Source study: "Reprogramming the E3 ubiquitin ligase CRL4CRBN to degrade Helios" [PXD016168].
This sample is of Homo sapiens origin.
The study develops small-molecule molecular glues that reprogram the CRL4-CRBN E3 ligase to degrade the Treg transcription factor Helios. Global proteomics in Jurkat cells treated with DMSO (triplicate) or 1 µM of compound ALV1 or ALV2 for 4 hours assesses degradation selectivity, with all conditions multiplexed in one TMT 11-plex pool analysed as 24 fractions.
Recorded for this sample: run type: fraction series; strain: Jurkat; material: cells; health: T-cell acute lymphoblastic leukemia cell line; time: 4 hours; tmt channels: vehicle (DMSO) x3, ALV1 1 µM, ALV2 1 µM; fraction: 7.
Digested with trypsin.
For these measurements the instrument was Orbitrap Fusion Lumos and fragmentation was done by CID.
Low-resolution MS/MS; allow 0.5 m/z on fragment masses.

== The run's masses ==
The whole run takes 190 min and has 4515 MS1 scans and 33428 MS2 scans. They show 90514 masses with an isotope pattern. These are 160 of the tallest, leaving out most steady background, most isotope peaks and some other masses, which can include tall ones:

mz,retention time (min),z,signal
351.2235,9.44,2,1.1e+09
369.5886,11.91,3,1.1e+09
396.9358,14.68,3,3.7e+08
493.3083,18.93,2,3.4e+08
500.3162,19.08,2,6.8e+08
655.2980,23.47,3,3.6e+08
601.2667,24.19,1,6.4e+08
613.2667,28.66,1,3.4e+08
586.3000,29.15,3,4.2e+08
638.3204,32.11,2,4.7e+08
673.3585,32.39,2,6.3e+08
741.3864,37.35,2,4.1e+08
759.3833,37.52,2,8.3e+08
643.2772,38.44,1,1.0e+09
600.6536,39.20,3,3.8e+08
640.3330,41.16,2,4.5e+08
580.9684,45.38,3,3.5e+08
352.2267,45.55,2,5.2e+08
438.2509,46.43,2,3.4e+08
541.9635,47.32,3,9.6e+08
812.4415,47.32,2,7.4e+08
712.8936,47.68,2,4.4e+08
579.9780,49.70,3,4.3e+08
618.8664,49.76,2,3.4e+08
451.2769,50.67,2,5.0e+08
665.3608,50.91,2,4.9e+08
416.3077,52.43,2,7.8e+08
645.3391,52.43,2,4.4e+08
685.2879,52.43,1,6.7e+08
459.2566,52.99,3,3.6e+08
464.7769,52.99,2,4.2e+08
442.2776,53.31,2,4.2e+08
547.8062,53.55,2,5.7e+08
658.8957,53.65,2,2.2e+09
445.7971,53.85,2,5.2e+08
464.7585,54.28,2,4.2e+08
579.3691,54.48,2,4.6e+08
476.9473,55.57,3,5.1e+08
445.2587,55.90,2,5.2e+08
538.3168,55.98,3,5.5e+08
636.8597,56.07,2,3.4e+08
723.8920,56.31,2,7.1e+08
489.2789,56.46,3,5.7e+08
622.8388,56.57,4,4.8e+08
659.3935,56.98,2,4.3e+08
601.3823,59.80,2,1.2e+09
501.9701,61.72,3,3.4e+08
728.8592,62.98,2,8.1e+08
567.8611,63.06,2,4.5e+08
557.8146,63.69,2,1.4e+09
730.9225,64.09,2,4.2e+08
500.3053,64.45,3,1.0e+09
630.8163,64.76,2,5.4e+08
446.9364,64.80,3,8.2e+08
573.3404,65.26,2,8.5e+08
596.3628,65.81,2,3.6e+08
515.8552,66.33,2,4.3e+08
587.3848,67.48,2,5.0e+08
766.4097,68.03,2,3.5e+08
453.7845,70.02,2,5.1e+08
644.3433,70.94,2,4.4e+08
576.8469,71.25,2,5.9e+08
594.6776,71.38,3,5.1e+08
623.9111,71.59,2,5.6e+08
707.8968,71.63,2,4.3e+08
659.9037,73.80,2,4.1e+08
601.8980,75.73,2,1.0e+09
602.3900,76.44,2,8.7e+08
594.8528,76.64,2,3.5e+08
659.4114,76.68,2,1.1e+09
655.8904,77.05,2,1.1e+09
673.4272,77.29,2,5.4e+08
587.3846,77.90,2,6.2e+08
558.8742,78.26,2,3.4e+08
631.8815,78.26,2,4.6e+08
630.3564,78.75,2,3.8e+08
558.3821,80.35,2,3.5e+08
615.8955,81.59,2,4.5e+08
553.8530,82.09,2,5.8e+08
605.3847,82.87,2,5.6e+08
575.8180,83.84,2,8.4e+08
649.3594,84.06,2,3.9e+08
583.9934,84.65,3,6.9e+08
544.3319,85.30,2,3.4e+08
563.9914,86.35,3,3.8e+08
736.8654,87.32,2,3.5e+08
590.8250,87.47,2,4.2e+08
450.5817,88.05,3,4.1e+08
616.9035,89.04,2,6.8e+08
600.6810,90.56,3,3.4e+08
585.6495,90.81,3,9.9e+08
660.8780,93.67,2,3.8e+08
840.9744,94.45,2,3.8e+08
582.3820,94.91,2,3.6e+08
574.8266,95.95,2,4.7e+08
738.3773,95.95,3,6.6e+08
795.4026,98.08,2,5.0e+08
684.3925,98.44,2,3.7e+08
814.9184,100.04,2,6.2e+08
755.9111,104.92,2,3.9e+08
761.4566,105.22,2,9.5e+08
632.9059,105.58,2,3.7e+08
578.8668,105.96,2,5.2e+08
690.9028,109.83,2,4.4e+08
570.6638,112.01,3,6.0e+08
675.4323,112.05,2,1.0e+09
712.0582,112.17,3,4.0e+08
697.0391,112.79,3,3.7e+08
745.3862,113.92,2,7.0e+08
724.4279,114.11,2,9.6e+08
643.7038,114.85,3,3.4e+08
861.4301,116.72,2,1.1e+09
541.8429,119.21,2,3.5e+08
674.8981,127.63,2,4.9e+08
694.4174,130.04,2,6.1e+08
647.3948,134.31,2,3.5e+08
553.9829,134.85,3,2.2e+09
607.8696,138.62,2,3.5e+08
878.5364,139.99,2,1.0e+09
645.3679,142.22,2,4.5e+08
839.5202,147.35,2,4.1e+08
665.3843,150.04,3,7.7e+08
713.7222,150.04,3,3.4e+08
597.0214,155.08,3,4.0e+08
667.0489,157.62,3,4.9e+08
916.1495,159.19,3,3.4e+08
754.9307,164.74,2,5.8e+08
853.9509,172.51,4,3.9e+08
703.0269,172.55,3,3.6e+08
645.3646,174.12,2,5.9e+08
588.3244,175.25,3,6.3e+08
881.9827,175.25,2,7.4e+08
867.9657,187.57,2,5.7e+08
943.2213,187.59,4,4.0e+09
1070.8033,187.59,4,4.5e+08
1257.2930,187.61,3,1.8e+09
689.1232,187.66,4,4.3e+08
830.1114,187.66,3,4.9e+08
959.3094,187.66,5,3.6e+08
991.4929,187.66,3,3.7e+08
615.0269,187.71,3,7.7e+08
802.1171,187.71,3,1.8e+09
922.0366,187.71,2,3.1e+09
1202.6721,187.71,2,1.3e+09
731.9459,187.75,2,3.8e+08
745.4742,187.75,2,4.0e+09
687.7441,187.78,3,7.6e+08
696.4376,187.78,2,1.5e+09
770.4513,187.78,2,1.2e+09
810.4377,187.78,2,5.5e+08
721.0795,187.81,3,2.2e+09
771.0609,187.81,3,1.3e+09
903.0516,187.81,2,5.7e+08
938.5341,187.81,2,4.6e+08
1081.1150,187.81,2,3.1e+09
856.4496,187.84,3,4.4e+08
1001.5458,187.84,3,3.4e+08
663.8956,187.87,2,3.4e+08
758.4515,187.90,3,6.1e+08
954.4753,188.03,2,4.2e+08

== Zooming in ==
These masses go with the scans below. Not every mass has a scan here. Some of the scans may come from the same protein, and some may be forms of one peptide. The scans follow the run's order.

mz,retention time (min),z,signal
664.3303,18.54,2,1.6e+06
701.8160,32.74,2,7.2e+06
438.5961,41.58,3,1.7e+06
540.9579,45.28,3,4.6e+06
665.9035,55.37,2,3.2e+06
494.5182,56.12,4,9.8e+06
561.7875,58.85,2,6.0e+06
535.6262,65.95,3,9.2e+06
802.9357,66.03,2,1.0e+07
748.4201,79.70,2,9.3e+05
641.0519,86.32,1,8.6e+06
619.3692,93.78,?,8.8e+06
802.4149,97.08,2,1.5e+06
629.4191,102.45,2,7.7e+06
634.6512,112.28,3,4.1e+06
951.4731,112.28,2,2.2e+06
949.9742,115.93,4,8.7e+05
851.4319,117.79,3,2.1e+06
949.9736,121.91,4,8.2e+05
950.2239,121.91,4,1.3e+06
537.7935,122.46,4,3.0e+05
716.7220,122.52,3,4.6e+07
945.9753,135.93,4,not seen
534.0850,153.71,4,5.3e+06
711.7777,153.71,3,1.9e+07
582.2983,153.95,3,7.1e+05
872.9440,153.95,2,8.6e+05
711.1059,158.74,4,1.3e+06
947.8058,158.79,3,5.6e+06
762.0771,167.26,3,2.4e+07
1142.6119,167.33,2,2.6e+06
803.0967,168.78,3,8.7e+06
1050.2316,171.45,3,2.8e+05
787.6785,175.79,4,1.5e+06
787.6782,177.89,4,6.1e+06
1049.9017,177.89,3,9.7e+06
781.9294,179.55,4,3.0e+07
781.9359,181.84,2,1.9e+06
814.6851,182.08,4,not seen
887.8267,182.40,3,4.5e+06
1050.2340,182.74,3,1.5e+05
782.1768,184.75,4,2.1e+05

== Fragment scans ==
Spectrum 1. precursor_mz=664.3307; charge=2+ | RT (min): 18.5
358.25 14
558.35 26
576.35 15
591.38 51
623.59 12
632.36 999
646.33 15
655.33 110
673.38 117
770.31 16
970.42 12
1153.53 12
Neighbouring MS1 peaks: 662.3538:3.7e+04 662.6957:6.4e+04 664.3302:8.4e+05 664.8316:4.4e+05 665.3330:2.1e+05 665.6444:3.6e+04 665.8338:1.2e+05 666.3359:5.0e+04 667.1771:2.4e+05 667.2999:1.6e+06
Peak annotations: 358.25 is b1, 558.35 is b3, 673.38 is b4, 970.42 is y8, 1153.53 is b8
Top candidate: (tmt)-QAEN(deam)GM(ox)YIR
Posterior probability: 0.99
Protein: Multifunctional protein CAD (CAD, P27708)

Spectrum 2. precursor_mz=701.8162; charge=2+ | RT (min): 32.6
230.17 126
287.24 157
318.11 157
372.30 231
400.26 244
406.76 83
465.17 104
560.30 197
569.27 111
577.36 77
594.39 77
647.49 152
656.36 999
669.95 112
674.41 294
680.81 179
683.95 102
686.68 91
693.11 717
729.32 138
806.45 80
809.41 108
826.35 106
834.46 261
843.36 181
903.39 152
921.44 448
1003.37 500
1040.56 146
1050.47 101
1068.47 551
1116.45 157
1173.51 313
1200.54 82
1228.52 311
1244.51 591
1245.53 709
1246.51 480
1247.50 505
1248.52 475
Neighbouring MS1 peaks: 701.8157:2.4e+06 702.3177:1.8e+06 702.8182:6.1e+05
Peak annotations: 287.24 is b1, 318.11 is y2-17, 372.30 is a2, 400.26 is b2, 465.17 is y3-17, 560.30 is b3, 569.27 is y4, 656.36 is b4-18, 674.41 is b4, 693.11 is precursor-18^2, 729.32 is y5, 806.45 is a5, 826.35 is y6-17, 834.46 is b5, 843.36 is y6, 903.39 is b6-18, 921.44 is b6, 1003.37 is y7, 1050.47 is b7-18, 1068.47 is b7, 1116.45 is y8, 1200.54 is a8, 1228.52 is b8
Top candidate: (tmt)-GIC(cam)NC(cam)SFC(cam)R
Posterior probability: 0.99
Protein: Cell division cycle-associated protein 7 (CDCA7, Q9BWT1)

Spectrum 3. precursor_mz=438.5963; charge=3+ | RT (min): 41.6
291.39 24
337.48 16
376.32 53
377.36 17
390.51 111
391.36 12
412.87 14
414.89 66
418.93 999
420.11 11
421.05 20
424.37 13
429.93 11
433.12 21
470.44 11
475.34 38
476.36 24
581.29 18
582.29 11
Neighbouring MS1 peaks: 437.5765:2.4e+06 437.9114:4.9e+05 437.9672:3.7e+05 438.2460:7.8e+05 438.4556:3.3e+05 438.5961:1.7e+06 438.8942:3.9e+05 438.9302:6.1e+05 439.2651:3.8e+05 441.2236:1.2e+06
Peak annotations: no assignments
Top candidate: unknown

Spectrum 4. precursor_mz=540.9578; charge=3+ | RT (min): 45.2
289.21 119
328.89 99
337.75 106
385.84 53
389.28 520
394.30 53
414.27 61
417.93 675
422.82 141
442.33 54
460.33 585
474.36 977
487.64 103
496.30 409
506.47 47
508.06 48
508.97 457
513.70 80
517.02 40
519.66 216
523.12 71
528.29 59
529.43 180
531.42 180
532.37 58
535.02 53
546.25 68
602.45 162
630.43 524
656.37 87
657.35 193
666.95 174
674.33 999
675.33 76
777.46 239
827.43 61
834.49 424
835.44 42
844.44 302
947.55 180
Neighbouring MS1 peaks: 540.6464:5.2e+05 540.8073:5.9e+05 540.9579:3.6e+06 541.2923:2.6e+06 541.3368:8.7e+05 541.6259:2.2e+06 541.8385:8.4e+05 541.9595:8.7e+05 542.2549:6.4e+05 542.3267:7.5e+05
Peak annotations: 289.21 is y2, 337.75 is y5^2, 389.28 is b5^2, 394.30 is y6^2, 417.93 is b6^2, 422.82 is y7^2, 474.36 is b7^2, 496.30 is y8^2, 528.29 is y4-18, 529.43 is b8-18^2, 531.42 is b3, 532.37 is b3 13C, 535.02 is precursor-18^3, 546.25 is y4, 630.43 is b4, 656.37 is y5-18, 657.35 is y5-17, 666.95 is b10^2, 674.33 is y5, 675.33 is y5 13C, 777.46 is b5, 827.43 is y7-17, 834.49 is b6, 835.44 is b6 13C, 844.44 is y7, 947.55 is b7
Top candidate: (tmt)-STLVM(ox)GIQQENR
Posterior probability: 0.99
Protein: FGFR1 oncogene partner 2 (FGFR1OP2, Q9NVK5)

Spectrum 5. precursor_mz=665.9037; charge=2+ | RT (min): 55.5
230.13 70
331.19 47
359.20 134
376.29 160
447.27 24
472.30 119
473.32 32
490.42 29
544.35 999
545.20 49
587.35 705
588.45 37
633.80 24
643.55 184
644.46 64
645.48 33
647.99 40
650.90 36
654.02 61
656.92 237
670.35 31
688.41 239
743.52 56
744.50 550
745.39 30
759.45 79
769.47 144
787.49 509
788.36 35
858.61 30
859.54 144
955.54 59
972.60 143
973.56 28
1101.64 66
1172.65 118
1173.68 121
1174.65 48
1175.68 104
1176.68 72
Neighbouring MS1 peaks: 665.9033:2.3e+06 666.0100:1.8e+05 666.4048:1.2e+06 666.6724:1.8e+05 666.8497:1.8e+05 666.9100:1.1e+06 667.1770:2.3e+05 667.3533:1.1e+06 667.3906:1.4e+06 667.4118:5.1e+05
Peak annotations: 331.19 is a1, 359.20 is b1, 376.29 is y1, 447.27 is y2, 472.30 is b2, 473.32 is b2 13C, 544.35 is y3, 545.20 is y3 13C, 587.35 is b3, 588.45 is b3 13C, 643.55 is y4, 644.46 is y4 13C, 656.92 is precursor-18^2, 670.35 is b4-18, 688.41 is b4, 744.50 is y5, 745.39 is y5 13C, 759.45 is a5, 769.47 is b5-18, 787.49 is b5, 788.36 is b5 13C, 859.54 is y6, 972.60 is y7, 973.56 is y7 13C
Top candidate: (tmt)-ELDTVPAK(tmt)
Posterior probability: 0.99
Protein: SH3 and PX domain-containing protein 2A (SH3PXD2A, Q5TCZ1)

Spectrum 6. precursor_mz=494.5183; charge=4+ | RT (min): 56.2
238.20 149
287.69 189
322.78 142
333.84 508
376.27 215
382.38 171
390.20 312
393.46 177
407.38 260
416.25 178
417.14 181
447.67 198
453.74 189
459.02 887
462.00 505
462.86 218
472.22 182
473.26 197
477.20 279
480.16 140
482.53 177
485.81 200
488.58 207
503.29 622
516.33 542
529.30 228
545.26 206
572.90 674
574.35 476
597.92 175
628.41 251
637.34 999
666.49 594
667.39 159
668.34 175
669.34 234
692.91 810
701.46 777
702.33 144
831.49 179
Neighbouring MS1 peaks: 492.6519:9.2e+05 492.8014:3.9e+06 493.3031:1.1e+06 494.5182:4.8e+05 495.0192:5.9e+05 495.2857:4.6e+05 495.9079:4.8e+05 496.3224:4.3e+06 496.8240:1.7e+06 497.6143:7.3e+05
Peak annotations: 322.78 is y5^2, 390.20 is b1, 417.14 is y3, 447.67 is y7^2, 503.29 is b2, 516.33 is y8^2, 545.26 is y4, 572.90 is y9^2, 574.35 is b3, 597.92 is b8^2, 637.34 is y10^2, 666.49 is b9^2, 701.46 is y11^2, 831.49 is b5
Top candidate: (tmt)-C(cam)LAQELHLHVQQNR
Posterior probability: 0.99
Protein: Myotubularin-related protein 5 (SBF1, O95248)

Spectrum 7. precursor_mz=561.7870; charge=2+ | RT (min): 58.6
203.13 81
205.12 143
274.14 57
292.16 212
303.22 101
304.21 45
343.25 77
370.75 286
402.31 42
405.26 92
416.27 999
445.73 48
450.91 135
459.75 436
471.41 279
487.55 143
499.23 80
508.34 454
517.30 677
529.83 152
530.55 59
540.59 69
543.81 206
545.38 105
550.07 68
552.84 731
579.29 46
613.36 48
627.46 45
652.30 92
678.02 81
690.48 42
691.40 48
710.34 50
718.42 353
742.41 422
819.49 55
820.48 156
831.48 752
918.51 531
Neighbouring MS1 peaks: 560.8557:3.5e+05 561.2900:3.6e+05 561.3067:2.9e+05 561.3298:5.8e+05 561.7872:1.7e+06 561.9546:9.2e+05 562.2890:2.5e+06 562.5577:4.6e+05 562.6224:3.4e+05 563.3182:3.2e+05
Peak annotations: 205.12 is y2, 274.14 is y3-18, 292.16 is y3, 343.25 is b1, 405.26 is y4, 471.41 is b2, 552.84 is precursor-18^2, 652.30 is y6, 690.48 is a4, 718.42 is b4, 831.48 is b5, 918.51 is b6
Top candidate: (tmt)-IQSC(cam)LSDA
Posterior probability: 0.60
Runners-up: (tmt)-IQSC(cam)ISDA (0.40)
Protein: Myotubularin-related protein 5 (SBF1, O95248) (or a close relative)

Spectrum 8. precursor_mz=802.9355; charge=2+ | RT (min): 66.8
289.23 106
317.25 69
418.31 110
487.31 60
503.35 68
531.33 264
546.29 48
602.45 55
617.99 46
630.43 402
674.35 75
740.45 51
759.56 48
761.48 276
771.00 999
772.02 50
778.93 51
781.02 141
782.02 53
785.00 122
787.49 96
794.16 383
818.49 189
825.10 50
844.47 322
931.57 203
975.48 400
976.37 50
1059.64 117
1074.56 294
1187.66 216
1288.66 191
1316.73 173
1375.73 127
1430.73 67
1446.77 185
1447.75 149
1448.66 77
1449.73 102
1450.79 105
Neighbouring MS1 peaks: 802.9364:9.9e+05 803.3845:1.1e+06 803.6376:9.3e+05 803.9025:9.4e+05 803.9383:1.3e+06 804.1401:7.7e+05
Against scan 4, this peptide measures about 16.00 Da lighter. The peaks in common include that scan's b3, b4, y4, y5 and y7. Moved by the same mass: that scan's b5 to 761.48, b6 to 818.49, b7 to 931.57.
Peak annotations: 289.23 is y2 or a1, 317.25 is b1, 418.31 is b2 or y3, 503.35 is a3, 531.33 is b3, 546.29 is y4, 602.45 is a4, 630.43 is b4, 674.35 is y5, 761.48 is b5, 787.49 is y6, 794.16 is precursor-18^2, 818.49 is b6, 844.47 is y7, 931.57 is b7, 975.48 is y8, 976.37 is y8 13C, 1059.64 is b8, 1074.56 is y9, 1187.66 is y10 or b9, 1288.66 is y11, 1316.73 is b10, 1430.73 is b11
Top candidate: (tmt)-STLVMGIQQENR
Posterior probability: 0.99
Protein: FGFR1 oncogene partner 2 (FGFR1OP2, Q9NVK5)

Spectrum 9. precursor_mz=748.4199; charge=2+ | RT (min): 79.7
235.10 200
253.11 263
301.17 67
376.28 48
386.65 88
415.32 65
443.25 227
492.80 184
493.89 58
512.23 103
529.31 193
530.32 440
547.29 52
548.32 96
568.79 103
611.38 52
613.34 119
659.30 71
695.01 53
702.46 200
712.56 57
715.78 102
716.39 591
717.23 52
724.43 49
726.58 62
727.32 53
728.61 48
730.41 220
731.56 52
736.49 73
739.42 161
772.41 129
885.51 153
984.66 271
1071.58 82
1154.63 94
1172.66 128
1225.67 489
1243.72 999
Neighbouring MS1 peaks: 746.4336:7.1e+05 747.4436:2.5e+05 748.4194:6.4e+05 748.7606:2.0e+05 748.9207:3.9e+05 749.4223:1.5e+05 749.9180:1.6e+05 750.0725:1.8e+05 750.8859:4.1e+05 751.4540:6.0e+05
Peak annotations: 235.10 is y2-18, 253.11 is y2, 512.23 is y5, 611.38 is y6, 659.30 is b5, 724.43 is y7, 739.42 is precursor-18^2, 772.41 is b6, 885.51 is b7, 984.66 is b8, 1071.58 is b9, 1154.63 is b10-18, 1172.66 is b10, 1225.67 is b11-18, 1243.72 is b11
Top candidate: (tmt)-GTPSSLLVSTAPH
Posterior probability: 0.99
Protein: Myotubularin-related protein 5 (SBF1, O95248)

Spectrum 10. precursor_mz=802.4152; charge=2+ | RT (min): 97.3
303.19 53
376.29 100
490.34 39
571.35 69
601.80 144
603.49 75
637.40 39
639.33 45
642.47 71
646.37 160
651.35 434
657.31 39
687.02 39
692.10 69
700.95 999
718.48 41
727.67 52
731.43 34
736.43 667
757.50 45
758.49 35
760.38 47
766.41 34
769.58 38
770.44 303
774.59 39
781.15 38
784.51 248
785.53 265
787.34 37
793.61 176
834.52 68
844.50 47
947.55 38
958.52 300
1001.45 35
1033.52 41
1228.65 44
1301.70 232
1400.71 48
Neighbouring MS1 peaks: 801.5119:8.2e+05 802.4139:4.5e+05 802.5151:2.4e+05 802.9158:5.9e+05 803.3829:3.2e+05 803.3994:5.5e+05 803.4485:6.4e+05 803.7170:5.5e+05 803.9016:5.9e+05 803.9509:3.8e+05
Peak annotations: 303.19 is y3, 571.35 is b3, 642.47 is b4, 646.37 is y6, 757.50 is b5, 760.38 is y7, 793.61 is precursor-18^2, 844.50 is b6, 958.52 is b7, 1033.52 is y10, 1301.70 is b10, 1400.71 is b11
Top candidate: (tmt)-DLIADSNPM(ox)VVAN
Posterior probability: 0.99
Protein: AP-2 complex subunit beta (AP2B1, P63010)

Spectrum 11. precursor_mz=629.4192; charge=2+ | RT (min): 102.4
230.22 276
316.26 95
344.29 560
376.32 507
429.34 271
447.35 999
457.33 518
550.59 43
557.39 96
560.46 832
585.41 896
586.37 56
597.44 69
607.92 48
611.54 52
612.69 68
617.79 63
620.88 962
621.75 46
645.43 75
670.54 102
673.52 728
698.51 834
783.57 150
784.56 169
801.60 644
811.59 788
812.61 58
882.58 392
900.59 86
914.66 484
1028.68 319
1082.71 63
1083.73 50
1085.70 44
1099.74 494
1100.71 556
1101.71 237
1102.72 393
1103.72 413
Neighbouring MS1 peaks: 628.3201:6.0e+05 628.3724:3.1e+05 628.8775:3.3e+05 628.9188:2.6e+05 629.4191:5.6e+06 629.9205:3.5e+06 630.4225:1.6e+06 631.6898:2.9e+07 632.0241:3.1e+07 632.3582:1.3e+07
Peak annotations: 316.26 is a1, 344.29 is b1, 376.32 is y1, 429.34 is a2 or y2-18, 447.35 is y2, 457.33 is b2, 557.39 is a3, 560.46 is y3, 585.41 is b3, 586.37 is b3 13C, 670.54 is a4, 673.52 is y4, 698.51 is b4, 783.57 is a5 or y5-18, 784.56 is y5-17, 801.60 is y5, 811.59 is b5, 812.61 is b5 13C, 882.58 is b6, 914.66 is y6
Top candidate: (tmt)-NLQLIAK(tmt)
Posterior probability: 0.99
Protein: Multifunctional protein CAD (CAD, P27708)

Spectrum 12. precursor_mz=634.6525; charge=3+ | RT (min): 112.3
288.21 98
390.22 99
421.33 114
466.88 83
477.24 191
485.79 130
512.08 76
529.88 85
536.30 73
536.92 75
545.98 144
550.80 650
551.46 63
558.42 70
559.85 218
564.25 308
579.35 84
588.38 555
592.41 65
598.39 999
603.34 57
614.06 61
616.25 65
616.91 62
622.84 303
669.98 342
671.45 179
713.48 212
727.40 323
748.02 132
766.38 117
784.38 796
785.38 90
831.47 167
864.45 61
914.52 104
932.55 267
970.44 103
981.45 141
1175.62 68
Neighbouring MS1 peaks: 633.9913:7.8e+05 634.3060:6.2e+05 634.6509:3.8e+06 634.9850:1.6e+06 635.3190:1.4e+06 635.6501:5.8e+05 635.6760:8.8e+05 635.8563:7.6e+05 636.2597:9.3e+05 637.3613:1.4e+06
Peak annotations: 390.22 is y3, 466.88 is b6^2, 477.24 is y4, 485.79 is y8^2, 536.30 is y9^2, 550.80 is b7-18^2, 558.42 is b3, 559.85 is b7^2, 564.25 is y5, 579.35 is b8-18^2, 588.38 is b8^2, 616.25 is y10^2, 669.98 is b9^2, 671.45 is b4, 713.48 is b10^2, 727.40 is y6, 748.02 is b11-18^2, 766.38 is y7-18, 784.38 is y7, 785.38 is y7 13C, 831.47 is b5, 864.45 is b13^2, 914.52 is b6-18, 932.55 is b6, 970.44 is y8, 1175.62 is b8
Top candidate: (tmt)-QSLLC(cam)TWGYSSNTR
Posterior probability: 0.99
Protein: F-box only protein 7 (FBXO7, Q9Y3I1)

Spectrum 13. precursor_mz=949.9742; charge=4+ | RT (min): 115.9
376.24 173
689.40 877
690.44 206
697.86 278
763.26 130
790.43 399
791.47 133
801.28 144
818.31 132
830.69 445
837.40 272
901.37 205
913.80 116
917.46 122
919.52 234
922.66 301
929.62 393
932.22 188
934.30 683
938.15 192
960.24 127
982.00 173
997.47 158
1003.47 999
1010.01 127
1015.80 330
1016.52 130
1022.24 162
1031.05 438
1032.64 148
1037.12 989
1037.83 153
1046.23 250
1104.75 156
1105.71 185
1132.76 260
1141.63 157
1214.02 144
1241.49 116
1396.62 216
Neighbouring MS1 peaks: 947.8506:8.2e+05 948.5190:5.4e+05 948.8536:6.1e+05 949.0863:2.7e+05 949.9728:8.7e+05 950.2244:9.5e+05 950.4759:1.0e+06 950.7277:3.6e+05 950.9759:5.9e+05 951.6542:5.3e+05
Peak annotations: 376.24 is y1, 689.40 is y4, 690.44 is y4 13C, 697.86 is b14^3, 763.26 is b16^3, 790.43 is y5, 791.47 is y5 13C, 801.28 is y17^3 or b5-17, 818.31 is b5, 830.69 is b18^3, 919.52 is y6, 922.66 is b20^3, 1003.47 is b22^3, 1032.64 is y7 or y14^2, 1037.12 is b23^3 or b14-18^2, 1046.23 is b14^2, 1132.76 is y16^2, 1396.62 is b10
Top candidate: (tmt)-MVDENC(cam)VGFDHTVK(tmt)PVSDM(ox)ELETPTDK(tmt)
Posterior probability: 0.90
Protein: Multifunctional protein CAD (CAD, P27708)

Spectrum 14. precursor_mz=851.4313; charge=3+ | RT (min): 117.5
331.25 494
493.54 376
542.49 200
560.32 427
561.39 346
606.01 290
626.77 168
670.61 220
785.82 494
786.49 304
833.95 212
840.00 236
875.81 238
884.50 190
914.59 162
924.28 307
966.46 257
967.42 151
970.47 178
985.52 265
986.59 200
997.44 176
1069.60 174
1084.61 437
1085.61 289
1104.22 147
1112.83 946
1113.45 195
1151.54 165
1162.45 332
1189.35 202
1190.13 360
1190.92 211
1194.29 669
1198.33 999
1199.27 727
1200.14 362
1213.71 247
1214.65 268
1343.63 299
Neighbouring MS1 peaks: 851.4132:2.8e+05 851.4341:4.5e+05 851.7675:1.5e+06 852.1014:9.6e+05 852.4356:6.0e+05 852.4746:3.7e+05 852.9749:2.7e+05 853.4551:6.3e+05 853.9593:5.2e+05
Peak annotations: 331.25 is y2, 560.32 is b4, 606.01 is y10^2, 670.61 is y11^2, 785.82 is b13^2, 786.49 is b6, 914.59 is b7, 966.46 is y8-17, 967.42 is y8-17 13C, 985.52 is b8, 986.59 is b8 13C, 997.44 is b17^2 or y17^2, 1084.61 is b9, 1085.61 is b9 13C, 1112.83 is y20^2, 1213.71 is b10
Top candidate: (tmt)-VSGSPEQAVEENLSSYSLDRR
Posterior probability: 0.99
Protein: Transforming acidic coiled-coil-containing protein 3 (TACC3, Q9Y6A5)

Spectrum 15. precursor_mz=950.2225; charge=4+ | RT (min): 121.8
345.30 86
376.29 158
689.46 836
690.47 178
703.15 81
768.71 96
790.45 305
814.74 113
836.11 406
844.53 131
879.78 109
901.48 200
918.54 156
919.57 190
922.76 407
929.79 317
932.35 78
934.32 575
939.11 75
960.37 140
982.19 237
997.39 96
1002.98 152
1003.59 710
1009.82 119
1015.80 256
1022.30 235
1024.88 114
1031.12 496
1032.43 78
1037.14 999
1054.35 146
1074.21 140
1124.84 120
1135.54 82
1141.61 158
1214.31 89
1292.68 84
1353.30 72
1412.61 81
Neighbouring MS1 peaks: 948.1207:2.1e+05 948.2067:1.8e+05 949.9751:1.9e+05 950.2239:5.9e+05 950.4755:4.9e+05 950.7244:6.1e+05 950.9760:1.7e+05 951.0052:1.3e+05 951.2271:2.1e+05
Peak annotations: 345.30 is y4^2, 376.29 is y1, 689.46 is y4, 690.47 is y4 13C, 703.15 is b14^3, 768.71 is b16^3, 790.45 is y5, 836.11 is b18^3, 879.78 is b19^3, 901.48 is y6-18, 919.57 is y6, 922.76 is b20^3, 960.37 is b21^3, 1003.59 is b22^3, 1024.88 is y14^2, 1032.43 is y7, 1037.14 is b23^3, 1054.35 is b14^2, 1074.21 is y15^2, 1124.84 is y16^2, 1292.68 is y9, 1412.61 is b10
Top candidate: (tmt)-M(ox)VDENC(cam)VGFDHTVK(tmt)PVSDMELETPTDK(tmt) as its M+1 isotope
Posterior probability: 0.80
Runners-up: none of these (0.20)
Protein: Multifunctional protein CAD (CAD, P27708), if the peptide is right

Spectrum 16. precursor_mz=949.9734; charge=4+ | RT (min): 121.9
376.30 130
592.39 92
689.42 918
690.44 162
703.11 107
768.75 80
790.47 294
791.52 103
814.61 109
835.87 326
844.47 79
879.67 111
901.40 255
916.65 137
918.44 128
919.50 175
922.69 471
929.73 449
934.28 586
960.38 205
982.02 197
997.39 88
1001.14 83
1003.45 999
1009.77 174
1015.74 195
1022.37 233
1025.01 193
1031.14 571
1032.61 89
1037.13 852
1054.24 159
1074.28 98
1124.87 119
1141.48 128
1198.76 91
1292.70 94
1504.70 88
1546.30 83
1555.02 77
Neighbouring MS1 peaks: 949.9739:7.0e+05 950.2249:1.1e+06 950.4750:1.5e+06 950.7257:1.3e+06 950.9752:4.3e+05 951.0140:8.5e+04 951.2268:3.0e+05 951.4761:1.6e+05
The same precursor as scan 13, but 6 min later. A modification may sit on another residue here, which would move the fragments between the two sites. The peaks in common include that scan's b20^3, b22^3, y1, y4, y5 and y6.
Peak annotations: 376.30 is y1, 592.39 is y3, 689.42 is y4, 690.44 is y4 13C, 703.11 is b14^3, 768.75 is b16^3, 790.47 is y5, 791.52 is y5 13C, 835.87 is b18^3, 879.67 is b19^3, 901.40 is y6-18, 919.50 is y6, 922.69 is b20^3, 960.38 is b21^3, 1003.45 is b22^3, 1015.74 is y14-18^2 or y7-17, 1025.01 is y14^2, 1032.61 is y7, 1037.13 is b23^3, 1054.24 is b14^2, 1074.28 is y15^2, 1124.87 is y16^2, 1141.48 is b26^3, 1292.70 is y9, 1504.70 is b22^2, 1555.02 is b23^2
Top candidate: (tmt)-M(ox)VDENC(cam)VGFDHTVK(tmt)PVSDMELETPTDK(tmt)
Posterior probability: 0.95
Protein: Multifunctional protein CAD (CAD, P27708)

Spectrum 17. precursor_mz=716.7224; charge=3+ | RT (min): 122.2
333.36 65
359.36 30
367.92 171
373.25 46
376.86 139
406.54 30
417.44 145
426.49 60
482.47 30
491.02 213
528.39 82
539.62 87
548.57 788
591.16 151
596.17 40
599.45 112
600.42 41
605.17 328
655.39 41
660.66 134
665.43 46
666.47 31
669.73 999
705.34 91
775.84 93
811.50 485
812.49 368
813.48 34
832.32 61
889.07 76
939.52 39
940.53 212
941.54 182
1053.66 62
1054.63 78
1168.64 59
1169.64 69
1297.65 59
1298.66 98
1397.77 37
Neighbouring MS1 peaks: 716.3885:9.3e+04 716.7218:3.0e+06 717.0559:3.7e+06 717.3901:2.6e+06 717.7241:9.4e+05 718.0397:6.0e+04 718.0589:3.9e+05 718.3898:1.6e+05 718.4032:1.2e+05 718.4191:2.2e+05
Peak annotations: 333.36 is b4^2, 367.92 is b5-18^2, 373.25 is y3, 376.86 is b5^2, 406.54 is y7^2, 417.44 is b6-18^2, 426.49 is b6^2, 491.02 is b7^2, 528.39 is b3, 539.62 is b8-18^2, 548.57 is b8^2, 599.45 is y5, 600.42 is y5 13C, 605.17 is b9^2, 660.66 is b10-18^2, 665.43 is b4, 669.73 is b10^2, 775.84 is b12^2, 811.50 is y7, 940.53 is y8, 1053.66 is y9, 1168.64 is y10, 1297.65 is y11
Top candidate: (tmt)-ALNHSVEDIEPDLLTPR
Posterior probability: 0.99
Protein: Zinc finger CCCH domain-containing protein 7A (ZC3H7A, Q8IWR0)

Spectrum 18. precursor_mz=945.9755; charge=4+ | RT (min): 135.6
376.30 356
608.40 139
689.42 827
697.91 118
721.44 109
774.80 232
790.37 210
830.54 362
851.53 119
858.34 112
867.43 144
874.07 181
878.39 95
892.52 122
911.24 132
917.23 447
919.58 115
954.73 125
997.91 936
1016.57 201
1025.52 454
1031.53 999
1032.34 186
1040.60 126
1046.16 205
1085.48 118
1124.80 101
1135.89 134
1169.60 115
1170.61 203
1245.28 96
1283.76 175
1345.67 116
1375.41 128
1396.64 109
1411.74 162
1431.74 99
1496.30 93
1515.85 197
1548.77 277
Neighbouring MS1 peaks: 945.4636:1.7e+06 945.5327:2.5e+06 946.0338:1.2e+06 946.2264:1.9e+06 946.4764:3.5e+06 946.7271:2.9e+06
Against scan 16, this peptide measures about 15.99 Da lighter. The peaks in common include that scan's y1, y4, y5, y6 and y16^2. Moved by the same mass, divided by the ion's charge: scan 16's b14^2 to 1046.16, b14^3 to 697.91, b18^3 to 830.54, b19^3 to 874.07, b20^3 to 917.23.
Peak annotations: 376.30 is y1, 689.42 is y4, 697.91 is b14^3, 790.37 is y5, 830.54 is b18^3, 858.34 is b13-18^2, 867.43 is b13^2, 874.07 is b19^3, 917.23 is b20^3, 919.58 is y6, 997.91 is b22^3, 1031.53 is b23^3, 1046.16 is b14^2, 1085.48 is b15-18^2, 1124.80 is y16^2, 1245.28 is b18^2, 1375.41 is b20^2, 1396.64 is b10, 1431.74 is b21^2, 1496.30 is b22^2
Top candidate: (tmt)-MVDENC(cam)VGFDHTVK(tmt)PVSDMELETPTDK(tmt)
Posterior probability: 0.90
Protein: Multifunctional protein CAD (CAD, P27708)

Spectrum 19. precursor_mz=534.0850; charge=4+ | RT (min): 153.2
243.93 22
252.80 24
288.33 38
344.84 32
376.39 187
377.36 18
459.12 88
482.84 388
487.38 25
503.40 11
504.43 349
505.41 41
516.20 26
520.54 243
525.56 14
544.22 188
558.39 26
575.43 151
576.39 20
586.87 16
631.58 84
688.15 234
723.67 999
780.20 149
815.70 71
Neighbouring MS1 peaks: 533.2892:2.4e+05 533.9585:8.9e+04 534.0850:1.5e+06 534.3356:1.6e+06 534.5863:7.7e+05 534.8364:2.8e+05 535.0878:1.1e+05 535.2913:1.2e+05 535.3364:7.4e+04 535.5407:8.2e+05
Peak annotations: 252.80 is y2^2, 288.33 is y3^2, 344.84 is y4^2, 376.39 is y1, 377.36 is y1 13C, 504.43 is y2, 505.41 is y2 13C, 558.39 is y3-17, 575.43 is y3, 576.39 is y3 13C, 631.58 is b10^2, 688.15 is b11^2, 723.67 is b12^2, 780.20 is b13^2
Top candidate: (tmt)-TRPPIIDAPALALAQK(tmt)
Posterior probability: 0.90
Protein: Multifunctional protein CAD (CAD, P27708)

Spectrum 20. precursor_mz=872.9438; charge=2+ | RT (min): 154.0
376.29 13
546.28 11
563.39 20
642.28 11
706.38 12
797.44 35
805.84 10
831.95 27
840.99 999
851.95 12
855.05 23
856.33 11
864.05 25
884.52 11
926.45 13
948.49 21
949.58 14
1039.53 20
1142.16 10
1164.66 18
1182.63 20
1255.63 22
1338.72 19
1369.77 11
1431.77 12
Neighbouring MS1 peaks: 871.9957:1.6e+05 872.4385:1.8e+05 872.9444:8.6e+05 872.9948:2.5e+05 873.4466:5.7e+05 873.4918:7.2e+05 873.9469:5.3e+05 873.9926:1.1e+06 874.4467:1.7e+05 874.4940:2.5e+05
Peak annotations: 563.39 is y5, 706.38 is b4, 797.44 is y7, 864.05 is precursor-18^2, 948.49 is b6, 949.58 is b6 13C, 1039.53 is y9, 1182.63 is b8, 1255.63 is y11
Top candidate: (tmt)-LM(ox)SELESFPGSFR
Posterior probability: 0.90
Protein: Cell division cycle-associated protein 7 (CDCA7, Q9BWT1)

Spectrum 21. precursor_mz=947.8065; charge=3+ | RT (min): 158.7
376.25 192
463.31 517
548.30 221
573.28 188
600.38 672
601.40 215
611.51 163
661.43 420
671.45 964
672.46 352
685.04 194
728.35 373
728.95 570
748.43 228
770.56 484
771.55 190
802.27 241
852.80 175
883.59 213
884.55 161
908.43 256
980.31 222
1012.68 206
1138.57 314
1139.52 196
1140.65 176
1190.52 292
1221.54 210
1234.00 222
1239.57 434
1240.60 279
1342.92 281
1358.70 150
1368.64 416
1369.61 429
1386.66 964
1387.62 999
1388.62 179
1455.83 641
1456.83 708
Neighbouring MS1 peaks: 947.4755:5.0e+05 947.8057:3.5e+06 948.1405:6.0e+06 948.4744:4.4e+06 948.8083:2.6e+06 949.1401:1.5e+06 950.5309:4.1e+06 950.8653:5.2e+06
Peak annotations: 376.25 is y1, 463.31 is y2, 548.30 is b3, 600.38 is y3, 601.40 is y3 13C, 661.43 is b4, 671.45 is y4, 672.46 is y4 13C, 685.04 is b10-18^2, 728.35 is y11^2, 748.43 is b5, 770.56 is y5, 771.55 is y5 13C, 802.27 is y12^2, 852.80 is y13^2, 883.59 is y6, 908.43 is b6, 980.31 is b15^2, 1012.68 is y7, 1138.57 is b8, 1139.52 is b8 13C, 1140.65 is y8, 1190.52 is b19^2, 1221.54 is b9-18, 1234.00 is b20^2, 1239.57 is b9, 1240.60 is b9 13C, 1358.70 is y10, 1368.64 is b10-18, 1369.61 is b10-18 13C, 1386.66 is b10, 1387.62 is b10 13C, 1455.83 is y11, 1456.83 is y11 13C
Top candidate: (tmt)-C(cam)SALSC(cam)TETFPSMQELVAHSK(tmt)
Posterior probability: 0.99
Protein: Zinc finger protein 414 (ZNF414, Q96IQ9)

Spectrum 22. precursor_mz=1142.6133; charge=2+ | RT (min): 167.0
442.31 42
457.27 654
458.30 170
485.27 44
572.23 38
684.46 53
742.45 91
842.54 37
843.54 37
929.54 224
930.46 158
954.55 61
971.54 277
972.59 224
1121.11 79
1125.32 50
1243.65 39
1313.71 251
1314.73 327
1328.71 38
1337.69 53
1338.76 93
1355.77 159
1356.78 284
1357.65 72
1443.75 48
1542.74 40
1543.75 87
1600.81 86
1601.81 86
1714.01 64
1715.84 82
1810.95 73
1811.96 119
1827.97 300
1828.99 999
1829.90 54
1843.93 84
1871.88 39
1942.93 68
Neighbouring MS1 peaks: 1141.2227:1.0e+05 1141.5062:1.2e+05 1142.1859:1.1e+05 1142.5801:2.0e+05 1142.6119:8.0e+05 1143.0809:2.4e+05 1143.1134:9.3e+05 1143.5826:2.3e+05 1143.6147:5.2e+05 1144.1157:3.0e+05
Peak annotations: 442.31 is b2, 457.27 is y4, 458.30 is y4 13C, 572.23 is y5, 684.46 is b4, 842.54 is b6, 929.54 is y8, 930.46 is y8 13C, 954.55 is b7-17, 971.54 is b7, 1313.71 is y12, 1337.69 is b11-18, 1338.76 is b11-17, 1355.77 is b11, 1543.75 is y14, 1600.81 is y15, 1601.81 is y15 13C, 1810.95 is b15-17, 1827.97 is b15
Top candidate: (tmt)-LVQNGTEPSSLPFLDPNAR
Posterior probability: 0.90
Protein: Multifunctional protein CAD (CAD, P27708)

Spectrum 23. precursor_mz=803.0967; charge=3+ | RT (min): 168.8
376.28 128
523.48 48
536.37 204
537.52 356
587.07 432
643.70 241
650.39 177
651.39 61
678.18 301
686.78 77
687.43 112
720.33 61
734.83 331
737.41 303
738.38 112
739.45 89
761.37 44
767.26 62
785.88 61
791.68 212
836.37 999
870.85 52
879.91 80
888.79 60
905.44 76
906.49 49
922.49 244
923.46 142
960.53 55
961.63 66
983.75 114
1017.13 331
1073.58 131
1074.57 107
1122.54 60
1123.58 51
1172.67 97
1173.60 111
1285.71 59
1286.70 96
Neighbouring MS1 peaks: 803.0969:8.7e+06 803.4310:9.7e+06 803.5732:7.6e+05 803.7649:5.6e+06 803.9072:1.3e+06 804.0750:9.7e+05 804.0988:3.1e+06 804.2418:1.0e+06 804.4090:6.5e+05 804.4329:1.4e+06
Peak annotations: 376.28 is y1, 536.37 is y2, 537.52 is b7^2, 587.07 is b8^2, 643.70 is b9^2, 650.39 is y3, 651.39 is y3 13C, 678.18 is b10-18^2, 686.78 is b10^2, 720.33 is y4-17, 737.41 is y4, 738.38 is y4 13C, 791.68 is b12-18^2, 836.37 is b13^2, 905.44 is y6-17, 906.49 is y6-17 13C, 922.49 is y6, 923.46 is y6 13C, 960.53 is b6, 983.75 is y15^2, 1073.58 is b7, 1074.57 is b7 13C, 1122.54 is y8, 1123.58 is y8 13C, 1172.67 is b8, 1285.71 is b9
Top candidate: (tmt)-VLEDC(cam)NIVLSLNASNC(cam)K(tmt)
Posterior probability: 0.99
Protein: Zinc finger CCCH domain-containing protein 7A (ZC3H7A, Q8IWR0)

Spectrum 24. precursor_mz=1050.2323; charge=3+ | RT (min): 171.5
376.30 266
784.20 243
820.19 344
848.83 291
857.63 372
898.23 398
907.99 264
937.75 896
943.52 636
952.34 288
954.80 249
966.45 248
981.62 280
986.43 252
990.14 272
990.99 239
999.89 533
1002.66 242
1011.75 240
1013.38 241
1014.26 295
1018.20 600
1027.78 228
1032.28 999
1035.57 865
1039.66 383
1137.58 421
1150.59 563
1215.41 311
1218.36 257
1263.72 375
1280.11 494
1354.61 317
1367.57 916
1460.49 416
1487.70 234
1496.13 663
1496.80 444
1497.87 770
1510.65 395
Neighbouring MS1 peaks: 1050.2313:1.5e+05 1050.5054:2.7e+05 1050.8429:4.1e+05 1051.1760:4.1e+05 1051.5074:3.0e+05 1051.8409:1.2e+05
Peak annotations: 376.30 is y1, 848.83 is b14-18^2 or b14-17^2, 857.63 is b14^2, 898.23 is b6, 907.99 is b15^2, 943.52 is b16^2, 954.80 is y16-18^2 or y16-17^2, 999.89 is b17^2, 1035.57 is y7, 1137.58 is b19^2, 1150.59 is y8, 1215.41 is b21^2, 1263.72 is y9, 1280.11 is b22^2
Top candidate: (tmt)-NERPDGVLLTFGGQTALN(deam)C(cam)GVELTK(tmt)
Posterior probability: 0.90
Protein: Multifunctional protein CAD (CAD, P27708)

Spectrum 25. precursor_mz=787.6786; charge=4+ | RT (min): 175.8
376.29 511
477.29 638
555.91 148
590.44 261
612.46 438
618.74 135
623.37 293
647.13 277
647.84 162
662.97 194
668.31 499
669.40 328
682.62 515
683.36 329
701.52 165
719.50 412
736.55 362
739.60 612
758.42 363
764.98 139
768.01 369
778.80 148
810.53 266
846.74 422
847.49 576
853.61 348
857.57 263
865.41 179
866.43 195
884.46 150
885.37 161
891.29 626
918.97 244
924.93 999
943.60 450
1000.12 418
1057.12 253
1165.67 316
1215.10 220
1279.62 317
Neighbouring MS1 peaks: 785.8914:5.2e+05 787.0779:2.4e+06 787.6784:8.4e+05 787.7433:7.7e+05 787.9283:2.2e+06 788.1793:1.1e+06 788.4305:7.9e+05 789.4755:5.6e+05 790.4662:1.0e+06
Against scan 24, this peptide measures about 0.99 Da lighter. Recurring here: scan 24's b16^2, b17^2, b21^2, b22^2 and y1.
Peak annotations: 376.29 is y1, 477.29 is y2, 555.91 is b8^2, 590.44 is y3, 612.46 is b9^2, 662.97 is b10^2, 701.52 is y4-18, 719.50 is y4, 736.55 is b11^2, 764.98 is b12^2, 810.53 is y13^2, 857.57 is b14^2 or y6-18, 943.60 is b16^2, 1000.12 is b17^2, 1057.12 is b18^2, 1165.67 is b20^2, 1215.10 is b21^2, 1279.62 is b22^2
Top candidate: (tmt)-NERPDGVLLTFGGQTALNC(cam)GVELTK(tmt)
Posterior probability: 0.99
Protein: Multifunctional protein CAD (CAD, P27708)

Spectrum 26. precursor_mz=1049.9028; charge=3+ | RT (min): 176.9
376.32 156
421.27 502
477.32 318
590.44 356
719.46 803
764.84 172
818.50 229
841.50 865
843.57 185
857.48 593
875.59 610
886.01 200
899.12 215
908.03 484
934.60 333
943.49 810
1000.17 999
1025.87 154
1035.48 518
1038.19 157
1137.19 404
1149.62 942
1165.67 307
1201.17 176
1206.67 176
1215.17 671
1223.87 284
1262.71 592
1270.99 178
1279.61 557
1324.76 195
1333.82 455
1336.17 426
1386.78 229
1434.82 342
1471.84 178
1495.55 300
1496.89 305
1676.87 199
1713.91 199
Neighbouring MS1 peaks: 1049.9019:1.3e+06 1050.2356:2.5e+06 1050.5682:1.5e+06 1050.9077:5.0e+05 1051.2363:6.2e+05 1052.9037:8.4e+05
Same neutral mass as scan 25, in a different charge state. Recurring here: scan 25's b17^2, b20^2, b21^2, b22^2, y1, y2, y3 and y4.
Peak annotations: 376.32 is y1, 421.27 is b5^2, 477.32 is y2, 590.44 is y3, 719.46 is y4, 764.84 is b12^2, 818.50 is y5, 841.50 is b5, 857.48 is b14^2, 875.59 is y6, 899.12 is b15-18^2, 908.03 is b15^2, 934.60 is b16-18^2, 943.49 is b16^2, 1000.17 is b17^2, 1035.48 is y7, 1137.19 is b19^2, 1149.62 is y8, 1165.67 is b20^2, 1215.17 is b21^2, 1223.87 is b9, 1262.71 is y9, 1270.99 is b22-18^2 or b22-17^2, 1279.61 is b22^2, 1324.76 is b10, 1333.82 is y10, 1336.17 is b23^2, 1386.78 is b24^2, 1434.82 is y11, 1471.84 is b11, 1676.87 is y14, 1713.91 is b14
Top candidate: (tmt)-NERPDGVLLTFGGQTALNC(cam)GVELTK(tmt)
Posterior probability: 0.99
Protein: Multifunctional protein CAD (CAD, P27708)

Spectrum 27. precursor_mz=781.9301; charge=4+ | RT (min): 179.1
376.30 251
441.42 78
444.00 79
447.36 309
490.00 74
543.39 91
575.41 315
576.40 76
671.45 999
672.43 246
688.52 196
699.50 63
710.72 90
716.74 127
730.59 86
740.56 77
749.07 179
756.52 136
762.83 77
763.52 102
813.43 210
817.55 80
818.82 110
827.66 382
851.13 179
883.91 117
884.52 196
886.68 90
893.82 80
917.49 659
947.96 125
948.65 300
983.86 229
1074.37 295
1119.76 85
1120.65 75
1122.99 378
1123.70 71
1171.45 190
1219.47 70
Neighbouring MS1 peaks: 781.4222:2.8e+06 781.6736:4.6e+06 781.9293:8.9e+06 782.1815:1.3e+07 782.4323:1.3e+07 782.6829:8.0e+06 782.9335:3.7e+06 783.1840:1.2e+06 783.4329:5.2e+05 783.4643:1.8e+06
Peak annotations: 376.30 is y1, 441.42 is b6^2, 447.36 is y2, 490.00 is b7^2, 543.39 is b3, 575.41 is y3, 576.40 is y3 13C, 671.45 is b4, 672.43 is b4 13C, 688.52 is y4, 716.74 is y18^3, 749.07 is y19^3, 756.52 is a5, 817.55 is y5, 818.82 is y21^3, 1074.37 is y18^2, 1122.99 is y19^2, 1171.45 is y20^2
Top candidate: (tmt)-AELQLPPPPPPGHYGAWAAQELQAK(tmt)
Posterior probability: 0.99
Protein: Splicing factor 3B subunit 2 (SF3B2, Q13435)

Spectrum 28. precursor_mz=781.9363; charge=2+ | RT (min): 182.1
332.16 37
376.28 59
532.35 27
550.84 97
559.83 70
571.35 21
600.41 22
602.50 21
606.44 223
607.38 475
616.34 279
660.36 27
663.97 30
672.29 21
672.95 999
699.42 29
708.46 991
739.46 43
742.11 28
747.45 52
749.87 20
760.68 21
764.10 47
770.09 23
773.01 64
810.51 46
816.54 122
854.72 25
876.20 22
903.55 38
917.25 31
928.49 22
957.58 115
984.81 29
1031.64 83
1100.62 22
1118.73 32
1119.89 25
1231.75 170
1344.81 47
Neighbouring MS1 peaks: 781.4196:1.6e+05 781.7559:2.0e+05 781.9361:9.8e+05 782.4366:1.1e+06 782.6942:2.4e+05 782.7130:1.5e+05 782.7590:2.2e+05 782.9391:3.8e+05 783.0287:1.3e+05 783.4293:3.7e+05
Peak annotations: 332.16 is y3, 532.35 is y5, 606.44 is b3, 660.36 is y6, 747.45 is y7, 773.01 is precursor-18^2, 816.54 is b5, 903.55 is b6, 957.58 is y9, 1031.64 is b7, 1100.62 is b8-18, 1118.73 is b8, 1119.89 is b8 13C, 1231.75 is b9, 1344.81 is b10
Top candidate: (tmt)-TFQPLSQSLLAE
Posterior probability: 0.99
Protein: Pentatricopeptide repeat-containing protein 2, mitochondrial (PTCD2, Q8WV60)

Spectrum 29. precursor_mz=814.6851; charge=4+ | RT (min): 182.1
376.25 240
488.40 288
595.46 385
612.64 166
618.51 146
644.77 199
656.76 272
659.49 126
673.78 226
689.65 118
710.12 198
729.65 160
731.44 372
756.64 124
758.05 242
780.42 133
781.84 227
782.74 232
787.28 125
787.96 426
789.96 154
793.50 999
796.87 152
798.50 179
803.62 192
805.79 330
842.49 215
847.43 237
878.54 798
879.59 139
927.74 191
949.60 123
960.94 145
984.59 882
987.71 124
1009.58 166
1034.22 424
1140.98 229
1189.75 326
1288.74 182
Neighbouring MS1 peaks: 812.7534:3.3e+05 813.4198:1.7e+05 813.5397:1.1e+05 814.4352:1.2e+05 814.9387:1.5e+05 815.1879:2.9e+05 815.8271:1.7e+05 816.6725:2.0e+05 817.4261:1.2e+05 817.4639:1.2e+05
Peak annotations: 376.25 is y1, 488.40 is y4^2 or b7^2, 595.46 is b9^2, 656.76 is y12^3, 659.49 is y7^2, 710.12 is y8^2, 731.44 is b5, 781.84 is b12^2, 793.50 is y16^3, 842.49 is y17^3, 878.54 is b6, 879.59 is b6 13C, 927.74 is y11^2, 960.94 is b15-18^2, 984.59 is y12^2, 1034.22 is y13^2, 1140.98 is b18^2 or y15^2, 1189.75 is y16^2 or b9, 1288.74 is b10
Top candidate: (tmt)-DVSSLFPDVVNC(cam)M(ox)QTDNLELK(tmt)K(tmt)
Posterior probability: 0.99
Protein: AP-2 complex subunit beta (AP2B1, P63010)

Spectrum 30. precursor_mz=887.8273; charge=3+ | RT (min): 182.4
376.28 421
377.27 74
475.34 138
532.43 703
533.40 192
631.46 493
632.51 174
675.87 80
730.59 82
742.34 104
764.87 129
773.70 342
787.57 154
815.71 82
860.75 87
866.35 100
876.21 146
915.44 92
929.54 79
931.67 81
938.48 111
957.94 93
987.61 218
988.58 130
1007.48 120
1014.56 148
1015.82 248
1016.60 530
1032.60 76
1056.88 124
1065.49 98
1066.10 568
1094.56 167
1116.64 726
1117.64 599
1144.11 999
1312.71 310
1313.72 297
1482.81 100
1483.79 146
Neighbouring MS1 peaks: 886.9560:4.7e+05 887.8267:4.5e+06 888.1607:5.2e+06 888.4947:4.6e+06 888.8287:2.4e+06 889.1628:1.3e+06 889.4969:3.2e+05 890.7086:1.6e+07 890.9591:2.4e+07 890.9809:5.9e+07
Peak annotations: 376.28 is y1, 377.27 is y1 13C, 475.34 is y2, 532.43 is y3, 533.40 is y3 13C, 631.46 is y4, 632.51 is y4 13C, 675.87 is y12^2, 730.59 is y5, 773.70 is y14^2, 787.57 is y6, 815.71 is b13^2, 866.35 is b14^2, 931.67 is y8, 987.61 is b7, 988.58 is b7 13C, 1014.56 is y9-18, 1016.60 is y18^2, 1032.60 is y9, 1056.88 is b19-18^2, 1065.49 is b19^2, 1094.56 is b20^2, 1116.64 is b8, 1117.64 is b8 13C, 1312.71 is b10, 1313.72 is b10 13C, 1482.81 is b12
Top candidate: (tmt)-VIMGEEVEPVGLM(ox)TGSGVVGVK(tmt)
Posterior probability: 0.99
Protein: Multifunctional protein CAD (CAD, P27708)

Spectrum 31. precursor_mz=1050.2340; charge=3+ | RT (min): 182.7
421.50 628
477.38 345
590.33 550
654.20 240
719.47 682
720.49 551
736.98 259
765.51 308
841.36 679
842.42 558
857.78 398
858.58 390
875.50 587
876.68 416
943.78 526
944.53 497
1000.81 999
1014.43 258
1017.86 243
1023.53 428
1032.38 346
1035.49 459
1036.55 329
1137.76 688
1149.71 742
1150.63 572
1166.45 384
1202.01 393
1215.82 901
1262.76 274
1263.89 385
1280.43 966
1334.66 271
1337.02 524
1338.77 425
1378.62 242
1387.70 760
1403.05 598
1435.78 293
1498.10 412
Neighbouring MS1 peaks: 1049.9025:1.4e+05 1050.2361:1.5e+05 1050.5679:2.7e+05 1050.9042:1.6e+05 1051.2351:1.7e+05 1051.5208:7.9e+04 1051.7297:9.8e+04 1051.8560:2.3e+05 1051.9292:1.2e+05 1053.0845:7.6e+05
Same precursor as scan 24, but 11 min later. A modification may sit on another residue here, which would move the fragments between the two sites. Recurring here: that scan's b14^2, b16^2, b19^2, b21^2, b22^2 and y7.
Peak annotations: 477.38 is y2, 590.33 is y3, 719.47 is y4, 736.98 is b11^2, 765.51 is b12^2, 857.78 is b14^2, 875.50 is y6, 876.68 is y6 13C, 943.78 is b16^2, 1000.81 is b17^2, 1035.49 is y7, 1036.55 is y7 13C, 1137.76 is b19^2, 1149.71 is y8, 1150.63 is y8 13C, 1166.45 is b20^2, 1215.82 is b21^2, 1262.76 is y9, 1280.43 is b22^2, 1337.02 is b23^2, 1378.62 is b24-18^2 or b24-17^2, 1387.70 is b24^2, 1403.05 is y24^2
Top candidate: (tmt)-N(deam)ERPDGVLLTFGGQTALNC(cam)GVELTK(tmt)
Posterior probability: 0.85
Runners-up: none of these (0.15)
Protein: Multifunctional protein CAD (CAD, P27708)

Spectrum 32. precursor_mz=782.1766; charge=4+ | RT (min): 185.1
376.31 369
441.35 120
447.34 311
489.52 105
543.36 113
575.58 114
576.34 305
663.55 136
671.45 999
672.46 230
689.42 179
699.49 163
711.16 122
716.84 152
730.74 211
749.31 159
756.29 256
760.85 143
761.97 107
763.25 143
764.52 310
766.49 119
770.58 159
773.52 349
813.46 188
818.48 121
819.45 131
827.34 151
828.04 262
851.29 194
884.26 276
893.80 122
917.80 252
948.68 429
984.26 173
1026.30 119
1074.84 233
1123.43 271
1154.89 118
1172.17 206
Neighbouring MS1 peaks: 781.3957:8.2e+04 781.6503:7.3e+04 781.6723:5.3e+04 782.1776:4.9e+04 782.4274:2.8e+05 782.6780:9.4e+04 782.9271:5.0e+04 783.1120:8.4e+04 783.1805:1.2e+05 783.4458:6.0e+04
Against scan 27, this peptide measures about 0.99 Da heavier. Recurring here: that scan's b3, b4, y1, y2, y18^2, y18^3, y19^2 and y19^3.
Peak annotations: 376.31 is y1, 447.34 is y2, 543.36 is b3, 576.34 is y3, 671.45 is b4, 689.42 is y4, 716.84 is y18^3, 749.31 is y19^3, 766.49 is b5-18, 818.48 is y5, 819.45 is y21^3, 1026.30 is y17^2, 1074.84 is y18^2, 1123.43 is y19^2, 1154.89 is b20^2
Top candidate: (tmt)-AELQLPPPPPPGHYGAWAAQELQ(deam)AK(tmt)
Posterior probability: 0.85
Runners-up: none of these (0.15)
Protein: Splicing factor 3B subunit 2 (SF3B2, Q13435)

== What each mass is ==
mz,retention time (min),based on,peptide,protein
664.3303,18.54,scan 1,(tmt)-QAEN(deam)GM(ox)YIR,CAD
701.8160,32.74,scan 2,(tmt)-GIC(cam)NC(cam)SFC(cam)R,CDCA7
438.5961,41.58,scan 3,unassigned,-
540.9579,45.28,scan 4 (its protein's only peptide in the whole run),(tmt)-STLVM(ox)GIQQENR,FGFR1OP2 (rests on one peptide)
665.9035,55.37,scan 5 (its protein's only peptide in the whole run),(tmt)-ELDTVPAK(tmt),SH3PXD2A (rests on one peptide)
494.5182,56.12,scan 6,(tmt)-C(cam)LAQELHLHVQQNR,SBF1
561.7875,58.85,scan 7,(tmt)-IQSC(cam)LSDA (I or L uncertain),SBF1 (or a close relative)
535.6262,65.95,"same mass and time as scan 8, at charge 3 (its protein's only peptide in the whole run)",(tmt)-STLVMGIQQENR,FGFR1OP2 (rests on one peptide)
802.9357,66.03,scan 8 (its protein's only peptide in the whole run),(tmt)-STLVMGIQQENR,FGFR1OP2 (rests on one peptide)
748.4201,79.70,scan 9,(tmt)-GTPSSLLVSTAPH,SBF1
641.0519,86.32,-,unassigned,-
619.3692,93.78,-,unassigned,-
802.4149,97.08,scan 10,(tmt)-DLIADSNPM(ox)VVAN,AP2B1
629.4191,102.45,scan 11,(tmt)-NLQLIAK(tmt),CAD
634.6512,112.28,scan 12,(tmt)-QSLLC(cam)TWGYSSNTR,FBXO7
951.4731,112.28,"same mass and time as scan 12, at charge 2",(tmt)-QSLLC(cam)TWGYSSNTR,FBXO7
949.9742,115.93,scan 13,(tmt)-MVDENC(cam)VGFDHTVK(tmt)PVSDM(ox)ELETPTDK(tmt),CAD
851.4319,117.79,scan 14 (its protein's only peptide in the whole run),(tmt)-VSGSPEQAVEENLSSYSLDRR,TACC3 (rests on one peptide)
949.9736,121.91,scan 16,(tmt)-M(ox)VDENC(cam)VGFDHTVK(tmt)PVSDMELETPTDK(tmt),CAD
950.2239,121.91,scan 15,(tmt)-M(ox)VDENC(cam)VGFDHTVK(tmt)PVSDMELETPTDK(tmt) as its M+1 isotope (uncertain),"CAD, if the peptide is right"
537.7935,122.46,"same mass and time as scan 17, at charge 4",(tmt)-ALNHSVEDIEPDLLTPR,ZC3H7A
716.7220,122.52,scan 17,(tmt)-ALNHSVEDIEPDLLTPR,ZC3H7A
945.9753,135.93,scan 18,(tmt)-MVDENC(cam)VGFDHTVK(tmt)PVSDMELETPTDK(tmt),CAD
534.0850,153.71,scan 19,(tmt)-TRPPIIDAPALALAQK(tmt),CAD
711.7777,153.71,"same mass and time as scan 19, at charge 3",(tmt)-TRPPIIDAPALALAQK(tmt),CAD
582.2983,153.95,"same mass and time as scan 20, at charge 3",(tmt)-LM(ox)SELESFPGSFR,CDCA7
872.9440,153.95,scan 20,(tmt)-LM(ox)SELESFPGSFR,CDCA7
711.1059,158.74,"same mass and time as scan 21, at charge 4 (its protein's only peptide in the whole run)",(tmt)-C(cam)SALSC(cam)TETFPSMQELVAHSK(tmt),ZNF414 (rests on one peptide)
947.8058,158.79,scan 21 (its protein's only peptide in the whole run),(tmt)-C(cam)SALSC(cam)TETFPSMQELVAHSK(tmt),ZNF414 (rests on one peptide)
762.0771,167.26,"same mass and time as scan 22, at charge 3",(tmt)-LVQNGTEPSSLPFLDPNAR,CAD
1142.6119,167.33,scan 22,(tmt)-LVQNGTEPSSLPFLDPNAR,CAD
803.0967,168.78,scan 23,(tmt)-VLEDC(cam)NIVLSLNASNC(cam)K(tmt),ZC3H7A
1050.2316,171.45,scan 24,(tmt)-NERPDGVLLTFGGQTALN(deam)C(cam)GVELTK(tmt),CAD
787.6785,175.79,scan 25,(tmt)-NERPDGVLLTFGGQTALNC(cam)GVELTK(tmt),CAD
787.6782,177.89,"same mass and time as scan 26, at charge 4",(tmt)-NERPDGVLLTFGGQTALNC(cam)GVELTK(tmt),CAD
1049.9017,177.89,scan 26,(tmt)-NERPDGVLLTFGGQTALNC(cam)GVELTK(tmt),CAD
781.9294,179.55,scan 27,(tmt)-AELQLPPPPPPGHYGAWAAQELQAK(tmt),SF3B2
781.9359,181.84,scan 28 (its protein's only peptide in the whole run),(tmt)-TFQPLSQSLLAE,PTCD2 (rests on one peptide)
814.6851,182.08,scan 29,(tmt)-DVSSLFPDVVNC(cam)M(ox)QTDNLELK(tmt)K(tmt),AP2B1
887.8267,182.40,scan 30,(tmt)-VIMGEEVEPVGLM(ox)TGSGVVGVK(tmt),CAD
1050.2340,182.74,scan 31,(tmt)-N(deam)ERPDGVLLTFGGQTALNC(cam)GVELTK(tmt),CAD
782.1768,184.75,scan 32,(tmt)-AELQLPPPPPPGHYGAWAAQELQ(deam)AK(tmt),SF3B2

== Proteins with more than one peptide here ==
- Scans 1, 11, 13, 16, 18, 19, 22, 24, 25, 26, 30 and 31: 7 peptides of Multifunctional protein CAD (CAD, P27708). These scans cover residues 138-156, 466-490, 782-808, 1200-1206, 1241-1262, 1506-1521 and 2206-2214 of its 2225 residues. Scan 15 may belong here too.
- Scans 2 and 20: 2 peptides of Cell division cycle-associated protein 7 (CDCA7, Q9BWT1). These scans cover residues 132-144 and 325-333 of its 371 residues.
- Scans 6, 7 and 9: 3 peptides of Myotubularin-related protein 5 (SBF1, O95248). These scans cover residues 601-614, 1693-1705 and 1861-1868 of its 1868 residues. 1 of the peptides could also come from a close relative.
- Scans 10 and 29: 2 peptides of AP-2 complex subunit beta (AP2B1, P63010). These scans cover residues 46-67 and 167-179 of its 937 residues.
- Scans 17 and 23: 2 peptides of Zinc finger CCCH domain-containing protein 7A (ZC3H7A, Q8IWR0). These scans cover residues 108-124 and 196-212 of its 971 residues.